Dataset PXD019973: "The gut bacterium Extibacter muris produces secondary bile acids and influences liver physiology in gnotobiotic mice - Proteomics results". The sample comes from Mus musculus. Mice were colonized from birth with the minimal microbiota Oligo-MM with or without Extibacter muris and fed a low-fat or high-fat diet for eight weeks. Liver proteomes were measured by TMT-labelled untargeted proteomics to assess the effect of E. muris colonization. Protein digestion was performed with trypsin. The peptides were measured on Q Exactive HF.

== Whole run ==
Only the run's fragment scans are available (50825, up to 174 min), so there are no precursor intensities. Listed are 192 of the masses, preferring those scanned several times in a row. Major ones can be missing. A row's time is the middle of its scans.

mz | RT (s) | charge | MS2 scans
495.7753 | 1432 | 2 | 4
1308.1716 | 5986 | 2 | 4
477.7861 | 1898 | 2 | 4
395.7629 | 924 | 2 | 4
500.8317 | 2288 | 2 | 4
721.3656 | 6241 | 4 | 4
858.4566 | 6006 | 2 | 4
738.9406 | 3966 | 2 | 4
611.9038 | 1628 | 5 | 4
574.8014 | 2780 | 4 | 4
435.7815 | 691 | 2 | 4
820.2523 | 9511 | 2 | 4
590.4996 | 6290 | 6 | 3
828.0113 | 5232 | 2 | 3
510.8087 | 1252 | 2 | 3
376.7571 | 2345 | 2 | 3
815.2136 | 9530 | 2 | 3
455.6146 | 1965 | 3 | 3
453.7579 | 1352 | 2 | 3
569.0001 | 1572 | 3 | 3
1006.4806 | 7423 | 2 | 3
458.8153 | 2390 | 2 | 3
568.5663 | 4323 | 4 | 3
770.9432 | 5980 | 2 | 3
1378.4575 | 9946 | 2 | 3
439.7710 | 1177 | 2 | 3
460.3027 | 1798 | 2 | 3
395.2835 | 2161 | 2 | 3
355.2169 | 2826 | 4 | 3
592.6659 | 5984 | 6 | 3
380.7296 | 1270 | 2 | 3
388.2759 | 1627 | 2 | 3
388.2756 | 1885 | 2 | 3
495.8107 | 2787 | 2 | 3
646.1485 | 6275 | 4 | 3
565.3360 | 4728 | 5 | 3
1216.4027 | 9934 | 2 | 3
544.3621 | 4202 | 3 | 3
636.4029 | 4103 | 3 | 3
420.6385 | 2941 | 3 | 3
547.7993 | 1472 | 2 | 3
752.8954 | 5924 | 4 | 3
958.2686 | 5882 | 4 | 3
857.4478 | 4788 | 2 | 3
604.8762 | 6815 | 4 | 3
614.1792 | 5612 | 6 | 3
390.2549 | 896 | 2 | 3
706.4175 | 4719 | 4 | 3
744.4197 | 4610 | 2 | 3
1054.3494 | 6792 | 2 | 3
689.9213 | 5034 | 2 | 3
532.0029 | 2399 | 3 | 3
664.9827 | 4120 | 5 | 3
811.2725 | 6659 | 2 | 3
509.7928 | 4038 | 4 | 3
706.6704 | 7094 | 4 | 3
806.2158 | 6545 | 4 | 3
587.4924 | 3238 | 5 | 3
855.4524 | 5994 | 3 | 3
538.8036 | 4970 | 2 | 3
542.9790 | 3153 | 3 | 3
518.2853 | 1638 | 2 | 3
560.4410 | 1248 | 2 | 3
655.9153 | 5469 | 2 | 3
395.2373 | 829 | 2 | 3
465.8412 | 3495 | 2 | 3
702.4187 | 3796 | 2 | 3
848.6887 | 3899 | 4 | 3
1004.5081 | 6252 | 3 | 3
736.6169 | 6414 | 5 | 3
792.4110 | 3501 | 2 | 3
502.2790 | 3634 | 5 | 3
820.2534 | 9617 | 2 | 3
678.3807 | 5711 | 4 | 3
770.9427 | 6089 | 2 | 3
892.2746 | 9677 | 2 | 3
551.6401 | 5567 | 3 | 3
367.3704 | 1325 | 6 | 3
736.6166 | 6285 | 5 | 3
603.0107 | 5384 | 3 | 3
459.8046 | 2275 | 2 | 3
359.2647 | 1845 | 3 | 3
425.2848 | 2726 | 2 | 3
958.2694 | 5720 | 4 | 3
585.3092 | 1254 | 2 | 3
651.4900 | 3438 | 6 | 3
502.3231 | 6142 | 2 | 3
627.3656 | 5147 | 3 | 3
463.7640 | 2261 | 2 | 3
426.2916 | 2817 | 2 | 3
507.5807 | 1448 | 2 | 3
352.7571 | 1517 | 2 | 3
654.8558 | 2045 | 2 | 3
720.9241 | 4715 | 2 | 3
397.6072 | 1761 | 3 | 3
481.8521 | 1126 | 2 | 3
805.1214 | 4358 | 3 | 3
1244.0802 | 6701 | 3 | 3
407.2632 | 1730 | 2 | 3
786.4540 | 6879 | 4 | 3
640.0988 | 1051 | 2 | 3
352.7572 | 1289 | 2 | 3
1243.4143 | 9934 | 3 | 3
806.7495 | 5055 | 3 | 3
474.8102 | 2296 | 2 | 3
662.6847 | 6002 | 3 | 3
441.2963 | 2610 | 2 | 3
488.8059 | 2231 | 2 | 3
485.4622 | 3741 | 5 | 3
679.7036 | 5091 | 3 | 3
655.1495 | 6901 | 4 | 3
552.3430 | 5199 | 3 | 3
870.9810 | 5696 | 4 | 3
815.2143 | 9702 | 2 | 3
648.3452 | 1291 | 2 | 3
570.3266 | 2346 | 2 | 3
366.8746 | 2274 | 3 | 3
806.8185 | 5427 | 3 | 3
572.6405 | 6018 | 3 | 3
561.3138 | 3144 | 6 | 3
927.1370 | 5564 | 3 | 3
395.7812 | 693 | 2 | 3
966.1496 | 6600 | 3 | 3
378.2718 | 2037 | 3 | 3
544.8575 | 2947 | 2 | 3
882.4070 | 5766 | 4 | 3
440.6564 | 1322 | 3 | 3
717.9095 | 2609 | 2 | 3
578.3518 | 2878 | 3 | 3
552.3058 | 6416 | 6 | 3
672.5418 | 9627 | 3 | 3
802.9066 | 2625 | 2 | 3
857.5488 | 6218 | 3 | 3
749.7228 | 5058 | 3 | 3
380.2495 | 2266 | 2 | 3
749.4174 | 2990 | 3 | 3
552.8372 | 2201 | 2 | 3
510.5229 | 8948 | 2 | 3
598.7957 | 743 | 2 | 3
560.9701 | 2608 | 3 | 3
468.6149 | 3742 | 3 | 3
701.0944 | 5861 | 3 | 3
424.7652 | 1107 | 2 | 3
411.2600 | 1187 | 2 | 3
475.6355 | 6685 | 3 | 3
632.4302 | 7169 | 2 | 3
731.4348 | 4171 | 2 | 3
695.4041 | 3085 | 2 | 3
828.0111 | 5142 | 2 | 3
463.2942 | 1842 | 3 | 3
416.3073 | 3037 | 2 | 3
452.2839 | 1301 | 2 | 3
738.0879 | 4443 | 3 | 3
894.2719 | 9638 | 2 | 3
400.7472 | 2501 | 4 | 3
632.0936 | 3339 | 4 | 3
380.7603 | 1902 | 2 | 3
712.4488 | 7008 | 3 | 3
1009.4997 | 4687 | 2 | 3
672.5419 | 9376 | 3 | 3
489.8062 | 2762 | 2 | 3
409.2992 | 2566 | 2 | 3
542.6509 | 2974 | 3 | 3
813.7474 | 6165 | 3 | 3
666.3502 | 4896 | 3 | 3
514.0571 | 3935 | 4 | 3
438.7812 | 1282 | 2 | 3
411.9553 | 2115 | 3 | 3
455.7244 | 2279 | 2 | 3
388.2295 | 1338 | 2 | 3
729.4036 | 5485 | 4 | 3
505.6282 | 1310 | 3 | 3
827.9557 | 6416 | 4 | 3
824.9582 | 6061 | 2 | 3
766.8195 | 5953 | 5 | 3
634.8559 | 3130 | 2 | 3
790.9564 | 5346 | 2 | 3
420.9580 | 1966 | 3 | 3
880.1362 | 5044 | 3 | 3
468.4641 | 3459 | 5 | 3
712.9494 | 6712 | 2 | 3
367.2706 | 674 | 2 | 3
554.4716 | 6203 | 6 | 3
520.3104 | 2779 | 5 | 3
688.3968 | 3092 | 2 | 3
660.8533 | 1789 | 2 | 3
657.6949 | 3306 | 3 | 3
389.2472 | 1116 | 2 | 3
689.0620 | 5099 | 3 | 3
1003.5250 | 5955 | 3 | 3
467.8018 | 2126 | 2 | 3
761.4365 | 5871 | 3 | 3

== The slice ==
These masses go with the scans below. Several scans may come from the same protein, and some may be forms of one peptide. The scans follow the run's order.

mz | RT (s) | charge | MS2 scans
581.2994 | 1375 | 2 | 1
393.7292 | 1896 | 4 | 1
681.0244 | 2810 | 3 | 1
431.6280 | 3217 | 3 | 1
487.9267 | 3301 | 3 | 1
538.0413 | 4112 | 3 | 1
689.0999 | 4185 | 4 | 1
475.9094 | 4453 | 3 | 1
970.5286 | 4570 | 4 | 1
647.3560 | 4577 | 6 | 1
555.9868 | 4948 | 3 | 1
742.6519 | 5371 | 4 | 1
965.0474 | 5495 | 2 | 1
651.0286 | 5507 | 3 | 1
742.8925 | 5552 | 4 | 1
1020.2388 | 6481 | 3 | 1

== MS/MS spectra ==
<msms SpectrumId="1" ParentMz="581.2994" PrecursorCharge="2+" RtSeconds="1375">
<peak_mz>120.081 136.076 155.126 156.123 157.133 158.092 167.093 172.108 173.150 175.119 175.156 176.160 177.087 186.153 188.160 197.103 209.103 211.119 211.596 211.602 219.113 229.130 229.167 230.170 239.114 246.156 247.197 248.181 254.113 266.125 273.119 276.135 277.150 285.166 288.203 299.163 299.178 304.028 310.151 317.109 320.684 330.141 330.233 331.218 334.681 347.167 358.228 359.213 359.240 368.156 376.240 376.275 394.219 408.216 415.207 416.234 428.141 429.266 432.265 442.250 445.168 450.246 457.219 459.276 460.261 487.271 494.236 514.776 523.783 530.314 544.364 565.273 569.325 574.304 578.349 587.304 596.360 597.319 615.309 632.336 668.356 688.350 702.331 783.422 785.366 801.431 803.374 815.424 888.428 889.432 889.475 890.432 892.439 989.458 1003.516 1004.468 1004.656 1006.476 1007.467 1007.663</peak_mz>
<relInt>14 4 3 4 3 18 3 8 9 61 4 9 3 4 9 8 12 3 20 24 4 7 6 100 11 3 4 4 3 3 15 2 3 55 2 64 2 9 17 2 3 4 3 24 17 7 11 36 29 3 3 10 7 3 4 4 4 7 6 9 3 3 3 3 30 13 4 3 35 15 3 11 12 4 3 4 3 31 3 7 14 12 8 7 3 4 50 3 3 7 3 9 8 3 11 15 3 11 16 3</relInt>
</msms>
Interpretation: (+229.16)-ETHAFGRD
Confidence: 90%
Peak labels: imm(F) at 120.08; intact tag at 230.17; y2-NH3 at 273.12; internal AFG at 276.14; internal THA at 310.15; y3-NH3 at 330.14; a1 at 331.22; b4^2 at 334.68; y3 at 347.17; b1 at 359.21; b5^2 at 408.22; a2 at 432.27; b2-H2O at 442.25; internal THAF at 457.22; b2 at 460.26; y4 at 494.24; b7^2 at 514.78; y5 at 565.27; a3 at 569.33; b3 at 597.32; b4 at 668.36; y6 at 702.33; y7-H2O at 785.37; y7 at 803.37; b5 at 815.42

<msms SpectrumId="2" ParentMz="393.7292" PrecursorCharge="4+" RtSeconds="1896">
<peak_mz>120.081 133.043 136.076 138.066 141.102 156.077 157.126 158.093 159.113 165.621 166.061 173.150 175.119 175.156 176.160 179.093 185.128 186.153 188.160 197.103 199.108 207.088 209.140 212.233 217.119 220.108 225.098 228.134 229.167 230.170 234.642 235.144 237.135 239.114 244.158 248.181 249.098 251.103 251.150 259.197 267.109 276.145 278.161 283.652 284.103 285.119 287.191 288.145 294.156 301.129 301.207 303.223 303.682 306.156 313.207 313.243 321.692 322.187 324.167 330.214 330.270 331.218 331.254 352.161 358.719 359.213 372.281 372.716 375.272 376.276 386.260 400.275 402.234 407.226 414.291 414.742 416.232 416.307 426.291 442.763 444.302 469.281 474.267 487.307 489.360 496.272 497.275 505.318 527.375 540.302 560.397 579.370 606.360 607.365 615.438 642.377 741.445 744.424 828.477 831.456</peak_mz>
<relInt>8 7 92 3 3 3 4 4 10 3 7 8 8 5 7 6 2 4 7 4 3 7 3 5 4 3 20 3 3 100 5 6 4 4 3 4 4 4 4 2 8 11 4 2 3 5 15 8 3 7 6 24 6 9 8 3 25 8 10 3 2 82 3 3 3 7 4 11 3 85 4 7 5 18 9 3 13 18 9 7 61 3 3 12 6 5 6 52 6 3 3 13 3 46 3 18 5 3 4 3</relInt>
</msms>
Interpretation: (+229.16)-TLYHSVHEK(+229.16)
Confidence: 99%
Peak labels: imm(Y) at 136.08; internal HS-CO at 197.10; internal HS-H2O at 207.09; internal VH-CO at 209.14; internal HS at 225.10; intact tag at 230.17; internal VH at 237.14; internal HE-CO at 239.11; y2-H2O^2 at 244.16; internal HE-H2O at 249.10; internal HE at 267.11; internal YH at 301.13; a1 at 303.22; internal HSV-H2O at 306.16; y3^2 at 321.69; internal HSV at 324.17; b1 at 331.22; b4^2 at 372.72; y1 at 376.28; b5-H2O^2 at 407.23; y5^2 at 414.74; b5^2 at 416.23; a2 at 416.31; b2-H2O at 426.29; b2 at 444.30; y6-H2O^2 at 474.27; y2-H2O at 487.31; y2 at 505.32; a3 at 579.37; b3 at 607.37; y3 at 642.38; y4 at 741.45; b4 at 744.42; y5 at 828.48; b5 at 831.46

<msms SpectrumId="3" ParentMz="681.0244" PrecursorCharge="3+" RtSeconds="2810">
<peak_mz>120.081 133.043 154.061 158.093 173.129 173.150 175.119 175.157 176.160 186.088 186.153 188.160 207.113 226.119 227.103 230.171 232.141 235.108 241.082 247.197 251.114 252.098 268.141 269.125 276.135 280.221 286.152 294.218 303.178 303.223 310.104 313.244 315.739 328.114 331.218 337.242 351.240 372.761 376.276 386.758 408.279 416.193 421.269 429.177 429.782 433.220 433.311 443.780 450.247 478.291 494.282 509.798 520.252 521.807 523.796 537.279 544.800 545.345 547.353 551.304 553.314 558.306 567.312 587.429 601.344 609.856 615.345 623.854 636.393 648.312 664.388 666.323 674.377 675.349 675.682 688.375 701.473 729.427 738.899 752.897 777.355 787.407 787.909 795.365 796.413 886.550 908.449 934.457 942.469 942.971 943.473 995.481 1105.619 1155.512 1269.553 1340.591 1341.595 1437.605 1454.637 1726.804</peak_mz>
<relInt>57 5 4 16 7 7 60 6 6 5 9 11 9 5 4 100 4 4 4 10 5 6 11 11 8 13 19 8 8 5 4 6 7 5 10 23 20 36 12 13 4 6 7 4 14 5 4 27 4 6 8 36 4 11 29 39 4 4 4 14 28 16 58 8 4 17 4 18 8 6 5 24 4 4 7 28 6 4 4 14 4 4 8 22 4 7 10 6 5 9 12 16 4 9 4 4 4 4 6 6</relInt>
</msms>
Interpretation: (+229.16)-K(+229.16)NANC(+57.02)SIEESFQR
Confidence: 99%
Peak labels: imm(F) at 120.08; imm(C(cam)) at 133.04; y1-NH3 at 158.09; y1 at 175.12; internal NA at 186.09; internal SF-CO at 207.11; intact tag at 230.17; internal SF at 235.11; internal FQ at 276.14; y2-NH3 at 286.15; b1^2 at 294.22; y2 at 303.18; b2^2 at 351.24; b3^2 at 386.76; y3-NH3 at 433.22; b4^2 at 443.78; y3 at 450.25; y4-NH3 at 520.25; b5^2 at 523.80; y4 at 537.28; b6-H2O^2 at 558.31; b6^2 at 567.31; b1 at 587.43; b7-NH3^2 at 615.35; b7^2 at 623.85; y5-H2O at 648.31; y5 at 666.32; p-NH3^3 at 675.35; p-NH3^3+i at 675.68; b8^2 at 688.38; b2 at 701.47; b9^2 at 752.90; y6-H2O at 777.36; b10-H2O^2 at 787.41; b10-H2O^2+i at 787.91; y6 at 795.37; b10^2 at 796.41; b4 at 886.55; y7 at 908.45; y8 at 995.48; y9 at 1155.51; y10 at 1269.55; y11 at 1340.59; y11+i at 1341.60; y12-NH3 at 1437.61; y12 at 1454.64

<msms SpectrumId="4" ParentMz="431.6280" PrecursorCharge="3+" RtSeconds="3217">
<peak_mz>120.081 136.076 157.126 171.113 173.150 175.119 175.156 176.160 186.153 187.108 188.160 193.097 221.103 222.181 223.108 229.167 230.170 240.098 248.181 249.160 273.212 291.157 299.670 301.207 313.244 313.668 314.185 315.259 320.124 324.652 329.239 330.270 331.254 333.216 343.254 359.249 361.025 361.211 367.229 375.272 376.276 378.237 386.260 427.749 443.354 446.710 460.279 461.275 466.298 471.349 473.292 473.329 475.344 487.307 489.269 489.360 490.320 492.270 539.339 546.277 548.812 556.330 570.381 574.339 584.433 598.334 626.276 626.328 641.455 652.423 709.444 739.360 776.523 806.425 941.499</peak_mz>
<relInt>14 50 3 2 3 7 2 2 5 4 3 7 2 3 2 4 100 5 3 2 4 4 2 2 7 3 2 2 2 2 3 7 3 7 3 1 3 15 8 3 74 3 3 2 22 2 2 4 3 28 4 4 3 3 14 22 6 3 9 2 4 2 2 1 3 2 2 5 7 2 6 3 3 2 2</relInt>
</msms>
Interpretation: K(+229.16)ILGYIK(+229.16)
Confidence: 70%
Peak labels: imm(Y) at 136.08; intact tag at 230.17; a1 at 330.27; y1-NH3 at 359.25; y1 at 376.28; a2 at 443.35; b2 at 471.35; y2 at 489.36; b3 at 584.43; b4 at 641.46; y3 at 652.42; y4 at 709.44

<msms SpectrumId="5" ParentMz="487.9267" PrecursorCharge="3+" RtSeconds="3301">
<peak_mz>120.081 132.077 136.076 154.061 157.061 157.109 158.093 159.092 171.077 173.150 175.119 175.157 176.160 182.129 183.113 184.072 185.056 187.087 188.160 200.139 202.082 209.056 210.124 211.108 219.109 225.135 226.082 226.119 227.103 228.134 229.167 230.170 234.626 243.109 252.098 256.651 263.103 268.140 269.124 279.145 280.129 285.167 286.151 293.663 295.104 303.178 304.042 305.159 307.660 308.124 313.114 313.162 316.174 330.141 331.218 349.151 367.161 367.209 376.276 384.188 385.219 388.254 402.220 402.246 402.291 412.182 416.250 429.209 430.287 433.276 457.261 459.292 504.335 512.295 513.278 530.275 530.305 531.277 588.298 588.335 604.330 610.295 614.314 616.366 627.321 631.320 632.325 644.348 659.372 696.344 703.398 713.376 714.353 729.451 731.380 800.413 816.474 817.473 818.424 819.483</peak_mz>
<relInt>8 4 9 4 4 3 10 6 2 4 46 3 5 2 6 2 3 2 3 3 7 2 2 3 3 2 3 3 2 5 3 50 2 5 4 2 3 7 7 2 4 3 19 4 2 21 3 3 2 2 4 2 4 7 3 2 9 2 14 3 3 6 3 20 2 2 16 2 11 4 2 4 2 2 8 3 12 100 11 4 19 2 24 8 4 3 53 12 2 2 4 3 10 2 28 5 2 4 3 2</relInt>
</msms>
Interpretation: (+229.16)-WDTVSNQVQR
Confidence: 99%
Peak labels: y1-H2O at 157.11; y1-NH3 at 158.09; imm(W) at 159.09; y1 at 175.12; internal SN-H2O at 184.07; internal QV-CO at 200.14; internal SN at 202.08; internal QV at 228.13; intact tag at 230.17; internal NQ at 243.11; y2-H2O at 285.17; y2-NH3 at 286.15; y2 at 303.18; internal SNQ at 330.14; y3-NH3 at 385.22; a1 at 388.25; y3 at 402.25; b1 at 416.25; internal VSNQ at 429.21; y4-H2O at 512.30; y4-NH3 at 513.28; y4 at 530.31; b2 at 531.28; a3 at 604.33; b3-H2O at 614.31; y5-NH3 at 627.32; b3 at 632.33; y5 at 644.35; b4-H2O at 713.38; y6-NH3 at 714.35; b5-H2O at 800.41; b5 at 818.42

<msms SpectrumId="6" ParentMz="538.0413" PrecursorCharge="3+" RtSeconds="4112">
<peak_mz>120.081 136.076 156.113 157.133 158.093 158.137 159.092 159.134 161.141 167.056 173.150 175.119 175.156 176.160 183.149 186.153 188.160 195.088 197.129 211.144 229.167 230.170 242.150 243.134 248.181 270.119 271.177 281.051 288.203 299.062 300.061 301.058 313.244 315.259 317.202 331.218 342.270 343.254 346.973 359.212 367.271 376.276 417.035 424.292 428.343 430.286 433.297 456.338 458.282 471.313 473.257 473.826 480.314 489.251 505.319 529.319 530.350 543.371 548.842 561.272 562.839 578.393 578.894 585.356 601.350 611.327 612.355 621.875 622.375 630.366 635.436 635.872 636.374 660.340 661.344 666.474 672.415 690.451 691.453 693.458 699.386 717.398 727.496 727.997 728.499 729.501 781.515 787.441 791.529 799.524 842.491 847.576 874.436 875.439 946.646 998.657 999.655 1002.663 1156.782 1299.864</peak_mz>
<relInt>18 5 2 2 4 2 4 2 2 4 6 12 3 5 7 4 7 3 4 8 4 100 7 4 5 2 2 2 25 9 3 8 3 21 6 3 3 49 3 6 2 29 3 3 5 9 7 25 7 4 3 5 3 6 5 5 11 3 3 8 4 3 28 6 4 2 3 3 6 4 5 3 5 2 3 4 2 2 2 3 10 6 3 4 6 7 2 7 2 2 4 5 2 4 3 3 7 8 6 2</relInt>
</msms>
Interpretation: (+229.16)-LLPLVNK(+229.16)K(+229.16)
Confidence: 99%
Peak labels: intact tag at 230.17; a1 at 315.26; b1 at 343.25; y2^2 at 367.27; y1 at 376.28; y3^2 at 424.29; a2 at 428.34; b2 at 456.34; y4^2 at 473.83; y6^2 at 578.89; y7^2 at 635.44; b4 at 666.47; internal PLVNK(+229.16) at 781.52; y3 at 847.58; y4 at 946.65; y6 at 1156.78

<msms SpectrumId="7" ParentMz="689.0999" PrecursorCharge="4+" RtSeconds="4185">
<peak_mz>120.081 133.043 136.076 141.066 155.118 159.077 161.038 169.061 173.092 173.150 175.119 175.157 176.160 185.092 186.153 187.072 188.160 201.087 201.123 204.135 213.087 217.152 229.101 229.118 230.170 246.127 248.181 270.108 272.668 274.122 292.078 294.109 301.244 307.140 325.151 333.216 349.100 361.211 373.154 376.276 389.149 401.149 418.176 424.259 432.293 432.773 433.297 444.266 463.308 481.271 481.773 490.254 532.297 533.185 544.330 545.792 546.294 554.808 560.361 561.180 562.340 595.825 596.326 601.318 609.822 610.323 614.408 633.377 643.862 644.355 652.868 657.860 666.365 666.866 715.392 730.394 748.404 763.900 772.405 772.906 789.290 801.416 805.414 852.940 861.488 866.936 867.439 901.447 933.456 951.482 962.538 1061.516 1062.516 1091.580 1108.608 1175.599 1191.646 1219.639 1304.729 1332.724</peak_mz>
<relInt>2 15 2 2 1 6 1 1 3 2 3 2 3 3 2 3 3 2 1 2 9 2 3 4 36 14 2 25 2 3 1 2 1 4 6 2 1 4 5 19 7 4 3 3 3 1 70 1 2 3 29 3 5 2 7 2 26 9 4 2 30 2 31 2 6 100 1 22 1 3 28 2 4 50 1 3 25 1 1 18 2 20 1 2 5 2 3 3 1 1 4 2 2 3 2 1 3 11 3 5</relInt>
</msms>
Interpretation: (+229.16)-MEK(+229.16)DEQIPDGMC(+57.02)IDAEGK(+229.16)
Confidence: 99%
Peak labels: imm(C(cam)) at 133.04; internal DA-CO at 159.08; internal AE-CO at 173.09; internal PD-CO at 185.09; internal DA at 187.07; internal AE at 201.09; internal ID-CO at 201.12; internal PD at 213.09; y2^2 at 217.15; internal ID at 229.12; intact tag at 230.17; internal C(+57.02)I-CO at 246.13; internal PDG at 270.11; y3-H2O^2 at 272.67; internal C(+57.02)I at 274.12; internal MC(+57.02) at 292.08; a1 at 333.22; internal GMC(+57.02) at 349.10; b1 at 361.21; y1 at 376.28; internal C(+57.02)ID at 389.15; internal PDGM at 401.15; b3^2 at 424.26; y2 at 433.30; b4^2 at 481.77; b2 at 490.25; y3-H2O at 544.33; b5^2 at 546.29; internal PDGMC(+57.02) at 561.18; y3 at 562.34; b6-H2O^2 at 601.32; b6^2 at 610.32; y4 at 633.38; b7-H2O^2 at 657.86; b7^2 at 666.87; b8^2 at 715.39; y5-H2O at 730.39; y5 at 748.40; b9-H2O^2 at 763.90; b9^2 at 772.91; b10^2 at 801.42; y6 at 861.49; b11^2 at 866.94; b11^2+i at 867.44; b4 at 962.54; b5 at 1091.58; a6 at 1191.65; b6 at 1219.64; a7 at 1304.73; b7 at 1332.72

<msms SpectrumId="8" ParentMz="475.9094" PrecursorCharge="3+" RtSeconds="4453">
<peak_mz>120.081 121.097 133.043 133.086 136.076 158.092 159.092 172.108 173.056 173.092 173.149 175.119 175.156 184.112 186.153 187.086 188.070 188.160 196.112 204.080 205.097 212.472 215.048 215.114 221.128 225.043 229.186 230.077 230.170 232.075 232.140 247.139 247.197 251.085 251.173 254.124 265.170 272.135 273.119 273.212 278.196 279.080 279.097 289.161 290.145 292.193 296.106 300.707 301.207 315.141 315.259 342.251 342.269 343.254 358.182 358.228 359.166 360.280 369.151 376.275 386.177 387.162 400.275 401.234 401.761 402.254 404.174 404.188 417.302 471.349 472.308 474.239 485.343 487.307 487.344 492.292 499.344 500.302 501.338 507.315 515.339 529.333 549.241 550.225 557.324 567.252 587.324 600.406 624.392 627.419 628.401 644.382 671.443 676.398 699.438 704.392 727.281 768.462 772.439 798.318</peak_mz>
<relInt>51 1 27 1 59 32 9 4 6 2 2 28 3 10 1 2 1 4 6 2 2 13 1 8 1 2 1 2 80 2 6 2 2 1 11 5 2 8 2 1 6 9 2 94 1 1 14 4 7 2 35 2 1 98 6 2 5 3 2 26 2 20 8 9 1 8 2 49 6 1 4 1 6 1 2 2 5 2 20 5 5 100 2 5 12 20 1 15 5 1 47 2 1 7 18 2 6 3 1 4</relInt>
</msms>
Interpretation: (+229.16)-LWVAC(+57.02)YN(+0.98)GGR
Confidence: 98%
Peak labels: imm(C(cam)) at 133.04; imm(Y) at 136.08; y1-NH3 at 158.09; imm(W) at 159.09; internal N(+0.98)G at 173.06; y1 at 175.12; internal AC(+57.02)-CO at 204.08; y2-NH3 at 215.11; internal N(+0.98)GG at 230.08; intact tag at 230.17; internal AC(+57.02) at 232.08; y2 at 232.14; y3-NH3 at 272.14; internal YN(+0.98) at 279.10; y3 at 289.16; a1 at 315.26; b1 at 343.25; y4-H2O at 386.18; y4-NH3 at 387.16; y4 at 404.19; a2 at 501.34; b2 at 529.33; y5-NH3 at 550.23; y5 at 567.25; a3 at 600.41; b3 at 628.40; a4 at 671.44; b4 at 699.44; y6 at 727.28; y7 at 798.32

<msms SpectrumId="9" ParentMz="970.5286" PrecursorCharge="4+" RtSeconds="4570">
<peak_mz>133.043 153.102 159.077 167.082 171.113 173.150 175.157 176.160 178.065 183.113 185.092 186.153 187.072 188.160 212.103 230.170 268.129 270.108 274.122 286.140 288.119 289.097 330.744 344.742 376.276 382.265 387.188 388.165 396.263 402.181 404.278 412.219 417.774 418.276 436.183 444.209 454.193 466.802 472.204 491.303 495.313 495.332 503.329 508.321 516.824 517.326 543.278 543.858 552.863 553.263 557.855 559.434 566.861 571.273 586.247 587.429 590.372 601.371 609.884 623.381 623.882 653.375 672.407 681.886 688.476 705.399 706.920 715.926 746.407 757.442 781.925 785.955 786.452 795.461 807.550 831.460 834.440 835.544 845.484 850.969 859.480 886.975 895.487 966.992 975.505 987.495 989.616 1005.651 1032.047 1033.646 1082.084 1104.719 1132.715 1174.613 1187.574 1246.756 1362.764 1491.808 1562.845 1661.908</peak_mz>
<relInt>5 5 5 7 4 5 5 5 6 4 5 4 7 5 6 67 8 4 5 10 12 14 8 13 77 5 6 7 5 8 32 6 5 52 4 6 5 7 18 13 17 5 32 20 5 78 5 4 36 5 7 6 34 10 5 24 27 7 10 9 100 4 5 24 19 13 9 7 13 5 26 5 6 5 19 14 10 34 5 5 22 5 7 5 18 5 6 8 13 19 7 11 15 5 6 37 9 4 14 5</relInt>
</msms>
Interpretation: (+229.16)-K(+229.16)TFPTVNPSTGEVIC(+57.02)QVAEGNK(+229.16)EDVDK(+229.16)
Confidence: 99%
Peak labels: imm(C(cam)) at 133.04; internal TG at 159.08; internal PS-H2O at 167.08; internal VA at 171.11; internal PS at 185.09; internal GE at 187.07; internal NP at 212.10; intact tag at 230.17; internal PST-H2O at 268.13; internal TGE-H2O at 270.11; internal IC(+57.02) at 274.12; internal PST at 286.14; internal TGE at 288.12; internal C(+57.02)Q at 289.10; b2^2 at 344.74; y1 at 376.28; internal TGEV at 387.19; internal C(+57.02)QV at 388.17; internal IC(+57.02)Q at 402.18; internal PTVN at 412.22; b3^2 at 418.28; b4^2 at 466.80; internal PSTGE at 472.20; y2 at 491.30; b5-H2O^2 at 508.32; b5^2 at 517.33; b6-H2O^2 at 557.86; a1 at 559.43; b6^2 at 566.86; internal PSTGEV at 571.27; b1 at 587.43; y3 at 590.37; b7^2 at 623.88; y7^2 at 653.38; b8^2 at 672.41; y8^2 at 681.89; b2 at 688.48; y4 at 705.40; b9-H2O^2 at 706.92; b9^2 at 715.93; y9^2 at 746.41; b10-H2O^2 at 757.44; y10^2 at 781.93; b11-H2O^2 at 785.96; b11-NH3^2 at 786.45; a3 at 807.55; y11^2 at 831.46; y5 at 834.44; b3 at 835.54; b12-NH3^2 at 850.97; b12^2 at 859.48; y12-NH3^2 at 886.98; y12^2 at 895.49; y13-NH3^2 at 966.99; y13^2 at 975.51; a5 at 1005.65; y14^2 at 1032.05; b5 at 1033.65; a6 at 1104.72; b6 at 1132.72; y17^2 at 1174.61; b7 at 1246.76; y8 at 1362.76; y9 at 1491.81; y10 at 1562.85; y11 at 1661.91

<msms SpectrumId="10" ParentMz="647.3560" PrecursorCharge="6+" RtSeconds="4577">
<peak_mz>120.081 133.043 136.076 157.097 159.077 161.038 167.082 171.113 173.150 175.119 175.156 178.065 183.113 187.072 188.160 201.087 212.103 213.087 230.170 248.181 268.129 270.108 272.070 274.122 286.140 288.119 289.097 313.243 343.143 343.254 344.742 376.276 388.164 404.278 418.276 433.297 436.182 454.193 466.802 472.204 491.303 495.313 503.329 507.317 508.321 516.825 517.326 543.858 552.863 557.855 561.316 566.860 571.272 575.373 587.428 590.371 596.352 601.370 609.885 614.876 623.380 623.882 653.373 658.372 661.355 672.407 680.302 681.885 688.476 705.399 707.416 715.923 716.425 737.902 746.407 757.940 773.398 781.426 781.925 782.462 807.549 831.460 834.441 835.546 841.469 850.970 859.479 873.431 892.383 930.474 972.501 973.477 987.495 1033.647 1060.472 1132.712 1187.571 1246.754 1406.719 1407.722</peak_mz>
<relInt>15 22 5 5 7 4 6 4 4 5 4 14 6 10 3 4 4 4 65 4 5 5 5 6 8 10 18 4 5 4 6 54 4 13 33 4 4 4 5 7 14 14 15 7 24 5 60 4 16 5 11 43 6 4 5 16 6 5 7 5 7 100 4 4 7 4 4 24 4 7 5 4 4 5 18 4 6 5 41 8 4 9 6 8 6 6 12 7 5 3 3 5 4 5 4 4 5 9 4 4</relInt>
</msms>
The same neutral mass as scan 9, in a different charge state and at about the same time. The peaks in common include scan 9's y3, y4, y5, y7^2, y8^2, y9^2, y10^2 and y11^2.
Interpretation: (+229.16)-K(+229.16)TFPTVNPSTGEVIC(+57.02)QVAEGNK(+229.16)EDVDK(+229.16)
Confidence: 99%
Peak labels: imm(F) at 120.08; imm(C(cam)) at 133.04; internal TG at 159.08; internal VA at 171.11; internal GE at 187.07; internal AE at 201.09; internal NP at 212.10; intact tag at 230.17; internal PST-H2O at 268.13; internal TGE-H2O at 270.11; internal IC(+57.02) at 274.12; internal PST at 286.14; internal TGE at 288.12; internal C(+57.02)Q at 289.10; b2^2 at 344.74; y1 at 376.28; internal C(+57.02)QV at 388.16; b3^2 at 418.28; b4^2 at 466.80; internal PSTGE at 472.20; y2 at 491.30; b5-H2O^2 at 508.32; b5^2 at 517.33; b6-H2O^2 at 557.86; b6^2 at 566.86; internal PSTGEV at 571.27; b1 at 587.43; y3 at 590.37; y6^2 at 596.35; b7-H2O^2 at 614.88; b7^2 at 623.88; y7^2 at 653.37; internal EGNK(+229.16) at 658.37; b8^2 at 672.41; y8^2 at 681.89; b2 at 688.48; y4 at 705.40; b9-NH3^2 at 707.42; b9^2 at 715.92; b9^2+i at 716.43; y9^2 at 746.41; b10-NH3^2 at 757.94; y10^2 at 781.93; a3 at 807.55; y11^2 at 831.46; y5 at 834.44; b3 at 835.55; b12-NH3^2 at 850.97; b12^2 at 859.48; b5 at 1033.65; b6 at 1132.71; b7 at 1246.75

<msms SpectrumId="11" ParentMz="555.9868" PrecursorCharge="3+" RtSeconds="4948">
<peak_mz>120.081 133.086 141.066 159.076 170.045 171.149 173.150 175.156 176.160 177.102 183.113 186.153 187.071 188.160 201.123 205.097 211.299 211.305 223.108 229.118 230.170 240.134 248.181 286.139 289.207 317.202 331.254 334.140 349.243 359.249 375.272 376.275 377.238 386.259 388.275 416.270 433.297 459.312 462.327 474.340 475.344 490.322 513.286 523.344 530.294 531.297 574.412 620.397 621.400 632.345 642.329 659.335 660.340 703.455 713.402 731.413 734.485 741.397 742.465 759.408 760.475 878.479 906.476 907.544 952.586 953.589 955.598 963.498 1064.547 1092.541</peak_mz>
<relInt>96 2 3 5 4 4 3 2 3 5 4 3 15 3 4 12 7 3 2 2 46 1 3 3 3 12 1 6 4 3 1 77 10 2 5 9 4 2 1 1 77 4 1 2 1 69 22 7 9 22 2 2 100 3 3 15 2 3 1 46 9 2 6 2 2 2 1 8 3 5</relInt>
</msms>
Interpretation: (+229.16)-SVDEVFGEVVK(+229.16)
Confidence: 99%
Peak labels: imm(F) at 120.08; internal GE-CO at 159.08; internal FG-CO at 177.10; internal GE at 187.07; internal EV-CO at 201.12; internal FG at 205.10; internal EV at 229.12; intact tag at 230.17; internal GEV at 286.14; a1 at 289.21; b1 at 317.20; internal FGE at 334.14; y1-NH3 at 359.25; y1 at 376.28; a2 at 388.28; b2 at 416.27; y2 at 475.34; b3-H2O at 513.29; b3 at 531.30; y3 at 574.41; a4 at 632.35; b4-H2O at 642.33; b4 at 660.34; y4 at 703.46; a5 at 731.41; b5-H2O at 741.40; y5-H2O at 742.47; b5 at 759.41; y5 at 760.48; a6 at 878.48; b6 at 906.48; y6 at 907.54; b7 at 963.50; a8 at 1064.55; b8 at 1092.54

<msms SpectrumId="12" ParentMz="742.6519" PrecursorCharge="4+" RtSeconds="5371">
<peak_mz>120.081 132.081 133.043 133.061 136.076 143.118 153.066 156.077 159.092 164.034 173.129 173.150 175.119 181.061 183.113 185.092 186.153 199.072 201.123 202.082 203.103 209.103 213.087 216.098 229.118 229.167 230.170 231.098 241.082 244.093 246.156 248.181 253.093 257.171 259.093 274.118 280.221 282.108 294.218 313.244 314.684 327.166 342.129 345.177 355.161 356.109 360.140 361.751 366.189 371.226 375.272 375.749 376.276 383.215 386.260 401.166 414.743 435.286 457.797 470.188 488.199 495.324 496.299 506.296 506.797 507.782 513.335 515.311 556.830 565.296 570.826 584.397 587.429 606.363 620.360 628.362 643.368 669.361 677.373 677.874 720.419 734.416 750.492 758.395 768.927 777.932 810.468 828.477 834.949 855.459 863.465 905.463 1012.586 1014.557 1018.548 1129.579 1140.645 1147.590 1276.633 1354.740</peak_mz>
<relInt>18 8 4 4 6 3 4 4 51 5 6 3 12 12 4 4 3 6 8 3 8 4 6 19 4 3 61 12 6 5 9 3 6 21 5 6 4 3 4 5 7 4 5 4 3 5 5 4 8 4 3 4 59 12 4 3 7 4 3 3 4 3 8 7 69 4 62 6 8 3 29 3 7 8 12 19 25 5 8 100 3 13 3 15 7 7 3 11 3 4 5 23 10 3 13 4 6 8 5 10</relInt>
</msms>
Interpretation: (+229.16)-K(+229.16)YFDQVDISNGLDWSLDHK(+229.16)
Confidence: 99%
Peak labels: imm(F) at 120.08; imm(Y) at 136.08; imm(W) at 159.09; internal IS-CO at 173.13; internal IS-H2O at 183.11; internal IS at 201.12; internal SN at 202.08; internal DQ-CO at 216.10; internal DI at 229.12; intact tag at 230.17; internal DQ at 244.09; internal DH at 253.09; y2^2 at 257.17; internal WS at 274.12; b1^2 at 294.22; y3^2 at 314.68; y4^2 at 371.23; b2^2 at 375.75; y1 at 376.28; y5^2 at 414.74; y2-H2O at 495.32; b4^2 at 506.80; y6^2 at 507.78; y2 at 513.34; y7^2 at 565.30; b5^2 at 570.83; b1 at 587.43; b6^2 at 620.36; y3 at 628.36; b7-NH3^2 at 669.36; b7^2 at 677.87; b8^2 at 734.42; b2 at 750.49; b9-H2O^2 at 768.93; b9^2 at 777.93; y5-H2O at 810.47; y5 at 828.48; b10^2 at 834.95; b11^2 at 863.47; y14-H2O^2 at 905.46; b4 at 1012.59; y6 at 1014.56; y7 at 1129.58; b5 at 1140.65; b7 at 1354.74

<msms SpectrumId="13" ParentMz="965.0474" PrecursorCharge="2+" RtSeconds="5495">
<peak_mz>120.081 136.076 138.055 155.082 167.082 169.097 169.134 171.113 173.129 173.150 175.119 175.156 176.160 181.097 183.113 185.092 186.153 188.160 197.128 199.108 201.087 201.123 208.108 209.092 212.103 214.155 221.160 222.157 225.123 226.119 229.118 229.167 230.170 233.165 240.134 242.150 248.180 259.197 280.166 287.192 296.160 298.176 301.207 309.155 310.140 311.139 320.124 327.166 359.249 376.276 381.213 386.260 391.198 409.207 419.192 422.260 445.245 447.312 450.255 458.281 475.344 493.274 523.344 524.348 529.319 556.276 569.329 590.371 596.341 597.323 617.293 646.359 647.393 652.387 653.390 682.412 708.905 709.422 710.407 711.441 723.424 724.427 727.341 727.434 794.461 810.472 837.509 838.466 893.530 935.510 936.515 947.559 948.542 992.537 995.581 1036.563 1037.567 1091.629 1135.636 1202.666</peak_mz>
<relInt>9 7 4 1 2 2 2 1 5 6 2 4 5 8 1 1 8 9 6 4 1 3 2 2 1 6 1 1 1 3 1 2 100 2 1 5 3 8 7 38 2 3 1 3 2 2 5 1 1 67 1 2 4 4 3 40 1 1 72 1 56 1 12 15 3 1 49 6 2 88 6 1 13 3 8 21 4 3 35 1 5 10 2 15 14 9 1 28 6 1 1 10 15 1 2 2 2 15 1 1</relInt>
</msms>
Interpretation: (+229.16)-GYFIQPTVFGDVK(+229.16)
Confidence: 99%
Peak labels: imm(F) at 120.08; imm(Y) at 136.08; internal PT-CO at 171.11; internal TV-CO at 173.13; internal PT-H2O at 181.10; internal TV-H2O at 183.11; internal PT at 199.11; internal TV at 201.12; internal IQ-CO at 214.16; internal QP at 226.12; intact tag at 230.17; internal IQ at 242.15; a1 at 259.20; internal PTV-H2O at 280.17; b1 at 287.19; internal PTV at 298.18; internal QPT-H2O at 309.16; internal YF at 311.14; internal FGD at 320.12; internal QPT at 327.17; y1-NH3 at 359.25; y1 at 376.28; internal VFGD at 419.19; a2 at 422.26; internal PTVF at 445.25; b2 at 450.26; y2 at 475.34; a3 at 569.33; y3 at 590.37; b3 at 597.32; internal PTVFGD at 617.29; y4 at 647.39; a4 at 682.41; b4 at 710.41; y5 at 794.46; a5 at 810.47; b5 at 838.47; y6 at 893.53; b6 at 935.51; b6+i at 936.52; b7 at 1036.56; b7+i at 1037.57; y8 at 1091.63; b8 at 1135.64; y9-NH3 at 1202.67

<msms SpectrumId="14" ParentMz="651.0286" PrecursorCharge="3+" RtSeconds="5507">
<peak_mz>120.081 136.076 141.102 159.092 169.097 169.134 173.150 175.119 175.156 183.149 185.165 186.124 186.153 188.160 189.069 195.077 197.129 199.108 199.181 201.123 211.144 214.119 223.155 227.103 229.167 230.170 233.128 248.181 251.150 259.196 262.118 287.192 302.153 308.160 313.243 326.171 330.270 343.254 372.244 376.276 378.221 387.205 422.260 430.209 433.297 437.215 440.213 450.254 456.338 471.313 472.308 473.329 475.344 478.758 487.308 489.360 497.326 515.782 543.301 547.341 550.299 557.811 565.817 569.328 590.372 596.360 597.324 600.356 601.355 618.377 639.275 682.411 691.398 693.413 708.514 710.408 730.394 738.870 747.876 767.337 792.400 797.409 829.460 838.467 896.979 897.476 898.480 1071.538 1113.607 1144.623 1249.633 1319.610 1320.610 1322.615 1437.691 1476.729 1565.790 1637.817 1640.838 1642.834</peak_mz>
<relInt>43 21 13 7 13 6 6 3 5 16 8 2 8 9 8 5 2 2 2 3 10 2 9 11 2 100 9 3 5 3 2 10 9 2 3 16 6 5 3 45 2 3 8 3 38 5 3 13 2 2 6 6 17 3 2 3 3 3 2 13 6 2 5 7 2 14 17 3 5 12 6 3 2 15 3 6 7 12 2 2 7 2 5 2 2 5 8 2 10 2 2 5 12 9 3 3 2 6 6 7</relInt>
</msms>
Compared with scan 13, the neutral mass is about 21.98 Da heavier. Shared peaks include scan 13's b1, b2, b3, b4, b5, y1 and y2. Shifted by that mass: that scan's y8 to 1113.61.
Interpretation: (+229.16)-GYFIQPTVFGDVK(+229.16) + a sodium ion in place of a proton (+21.982 Da) (site open)
Confidence: 90%
Peak labels: imm(F) at 120.08; imm(Y) at 136.08; intact tag at 230.17; a1 at 259.20; b1 at 287.19; y1 at 376.28; a2 at 422.26; b2 at 450.25; y2 at 475.34; a3 at 569.33; b3 at 597.32; internal PTVFGD(+21.98) at 639.28; a4 at 682.41; b4 at 710.41; b5 at 838.47; y6-NH3 at 898.48; y8 at 1113.61; b11 at 1476.73

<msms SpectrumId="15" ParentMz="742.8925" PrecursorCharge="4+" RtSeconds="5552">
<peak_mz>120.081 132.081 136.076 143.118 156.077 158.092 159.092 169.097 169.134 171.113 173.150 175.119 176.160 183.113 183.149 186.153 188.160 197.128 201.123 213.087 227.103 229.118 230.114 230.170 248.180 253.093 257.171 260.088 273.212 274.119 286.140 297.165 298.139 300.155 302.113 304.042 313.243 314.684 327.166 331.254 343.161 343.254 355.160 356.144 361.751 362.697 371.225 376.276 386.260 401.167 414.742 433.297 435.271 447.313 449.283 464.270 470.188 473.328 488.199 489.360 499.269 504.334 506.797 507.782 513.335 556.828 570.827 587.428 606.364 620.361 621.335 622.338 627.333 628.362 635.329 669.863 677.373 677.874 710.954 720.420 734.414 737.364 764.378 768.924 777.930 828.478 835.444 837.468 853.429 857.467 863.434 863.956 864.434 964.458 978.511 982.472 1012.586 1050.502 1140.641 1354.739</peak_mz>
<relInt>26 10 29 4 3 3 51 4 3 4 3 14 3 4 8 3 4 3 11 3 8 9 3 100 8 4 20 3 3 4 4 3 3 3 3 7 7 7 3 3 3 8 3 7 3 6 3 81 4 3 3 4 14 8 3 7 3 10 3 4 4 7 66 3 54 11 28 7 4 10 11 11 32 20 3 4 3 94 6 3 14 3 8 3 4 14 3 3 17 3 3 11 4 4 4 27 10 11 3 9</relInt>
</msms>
Against scan 12, this peptide measures about 0.96 Da heavier. Shared peaks include that scan's y2, y2^2, y3, y3^2, y4^2, y5, y5^2 and y6^2. Moved by the same mass, divided by the ion's charge: that scan's b10^2 to 835.44, b11^2 to 863.96.
Interpretation: (+229.16)-K(+229.16)YFDQVDISN(+0.98)GLDWSLDHK(+229.16)
Confidence: 90%
Peak labels: imm(F) at 120.08; imm(Y) at 136.08; internal GL-CO at 143.12; imm(W) at 159.09; internal GL at 171.11; internal IS-H2O at 183.11; internal IS at 201.12; internal DI at 229.12; intact tag at 230.17; internal DH at 253.09; y2^2 at 257.17; internal SN(+0.98)G at 260.09; internal WS at 274.12; internal N(+0.98)GL at 286.14; internal DW at 302.11; y3^2 at 314.68; internal DQV at 343.16; y4^2 at 371.23; y1 at 376.28; internal N(+0.98)GLD at 401.17; y5^2 at 414.74; b3^2 at 449.28; y6-NH3^2 at 499.27; b4^2 at 506.80; y6^2 at 507.78; y2 at 513.34; b5^2 at 570.83; b1 at 587.43; b6^2 at 620.36; y3 at 628.36; b7^2 at 677.87; b8^2 at 734.41; b9-H2O^2 at 768.92; b9^2 at 777.93; y5 at 828.48; b10^2 at 835.44; b11^2 at 863.96; b4 at 1012.59; b5 at 1140.64; b7 at 1354.74

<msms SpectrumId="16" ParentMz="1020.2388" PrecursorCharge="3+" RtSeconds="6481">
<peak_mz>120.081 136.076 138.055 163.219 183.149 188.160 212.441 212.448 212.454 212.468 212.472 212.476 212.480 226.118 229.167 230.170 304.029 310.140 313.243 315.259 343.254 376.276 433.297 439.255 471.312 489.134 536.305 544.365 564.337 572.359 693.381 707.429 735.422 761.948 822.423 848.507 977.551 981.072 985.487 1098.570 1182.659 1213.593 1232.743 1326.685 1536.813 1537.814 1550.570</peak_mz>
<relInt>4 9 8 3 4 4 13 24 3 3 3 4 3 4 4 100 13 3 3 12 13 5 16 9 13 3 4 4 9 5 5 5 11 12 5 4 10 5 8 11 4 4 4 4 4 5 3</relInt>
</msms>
Interpretation: (+229.16)-IQTYLESTK(+229.16)PIIDLYEEMGK(+229.16)
Confidence: 99%
Peak labels: imm(Y) at 136.08; intact tag at 230.17; a1 at 315.26; b1 at 343.25; y1 at 376.28; y2 at 433.30; internal PIID at 439.26; b2 at 471.31; a3 at 544.37; y3 at 564.34; b3 at 572.36; y4 at 693.38; a4 at 707.43; b4 at 735.42; b9^2 at 761.95; y5 at 822.42; b5 at 848.51; b6 at 977.55; b13^2 at 981.07; y6 at 985.49; y7 at 1098.57; y8 at 1213.59; y9 at 1326.69; y11 at 1536.81; y11+i at 1537.81

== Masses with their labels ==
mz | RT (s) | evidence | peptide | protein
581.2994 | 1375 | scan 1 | (+229.16)-ETHAFGRD | Ester hydrolase C11orf54 homolog (Q91V76)
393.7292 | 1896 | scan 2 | (+229.16)-TLYHSVHEK(+229.16) | Ethe1
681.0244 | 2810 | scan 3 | (+229.16)-K(+229.16)NANC(+57.02)SIEESFQR | Hmgcl
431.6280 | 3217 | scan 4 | K(+229.16)ILGYIK(+229.16) (uncertain) | Aldh2 (or a close relative), if the peptide is right
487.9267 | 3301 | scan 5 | (+229.16)-WDTVSNQVQR | Rgn
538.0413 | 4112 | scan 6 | (+229.16)-LLPLVNK(+229.16)K(+229.16) | Ester hydrolase C11orf54 homolog (Q91V76)
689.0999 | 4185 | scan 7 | (+229.16)-MEK(+229.16)DEQIPDGMC(+57.02)IDAEGK(+229.16) | Rgn
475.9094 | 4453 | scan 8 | (+229.16)-LWVAC(+57.02)YN(+0.98)GGR | Rgn
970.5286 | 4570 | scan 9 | (+229.16)-K(+229.16)TFPTVNPSTGEVIC(+57.02)QVAEGNK(+229.16)EDVDK(+229.16) | Aldh2
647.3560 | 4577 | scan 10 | (+229.16)-K(+229.16)TFPTVNPSTGEVIC(+57.02)QVAEGNK(+229.16)EDVDK(+229.16) | Aldh2
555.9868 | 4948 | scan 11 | (+229.16)-SVDEVFGEVVK(+229.16) | Cmpk1
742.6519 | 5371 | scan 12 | (+229.16)-K(+229.16)YFDQVDISNGLDWSLDHK(+229.16) | Rgn
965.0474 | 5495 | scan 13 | (+229.16)-GYFIQPTVFGDVK(+229.16) | Aldh2
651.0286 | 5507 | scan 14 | (+229.16)-GYFIQPTVFGDVK(+229.16), carrying a sodium ion in place of a proton (+21.982 Da) at an undetermined site | Aldh2
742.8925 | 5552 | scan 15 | (+229.16)-K(+229.16)YFDQVDISN(+0.98)GLDWSLDHK(+229.16) | Rgn
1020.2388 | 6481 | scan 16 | (+229.16)-IQTYLESTK(+229.16)PIIDLYEEMGK(+229.16) | Cmpk1

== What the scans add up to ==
- Scans 1 and 6: 2 peptides of Ester hydrolase C11orf54 homolog (Q91V76). These scans cover residues 68-75 and 308-315 of its 315 residues.
- Scans 5, 7, 8, 12 and 15: 4 peptides of Regucalcin (Rgn, Q64374). These scans cover residues 42-51, 145-163 and 196-223 of its 299 residues.
- Scans 9, 10, 13 and 14: 2 peptides of Aldehyde dehydrogenase, mitochondrial (Aldh2, P47738). These scans cover residues 54-80 and 397-409 of its 519 residues. Scan 4 may belong here too.
- Scans 11 and 16: 2 peptides of UMP-CMP kinase (Cmpk1, Q9DBP5). These scans cover residues 152-171 and 180-190 of its 196 residues.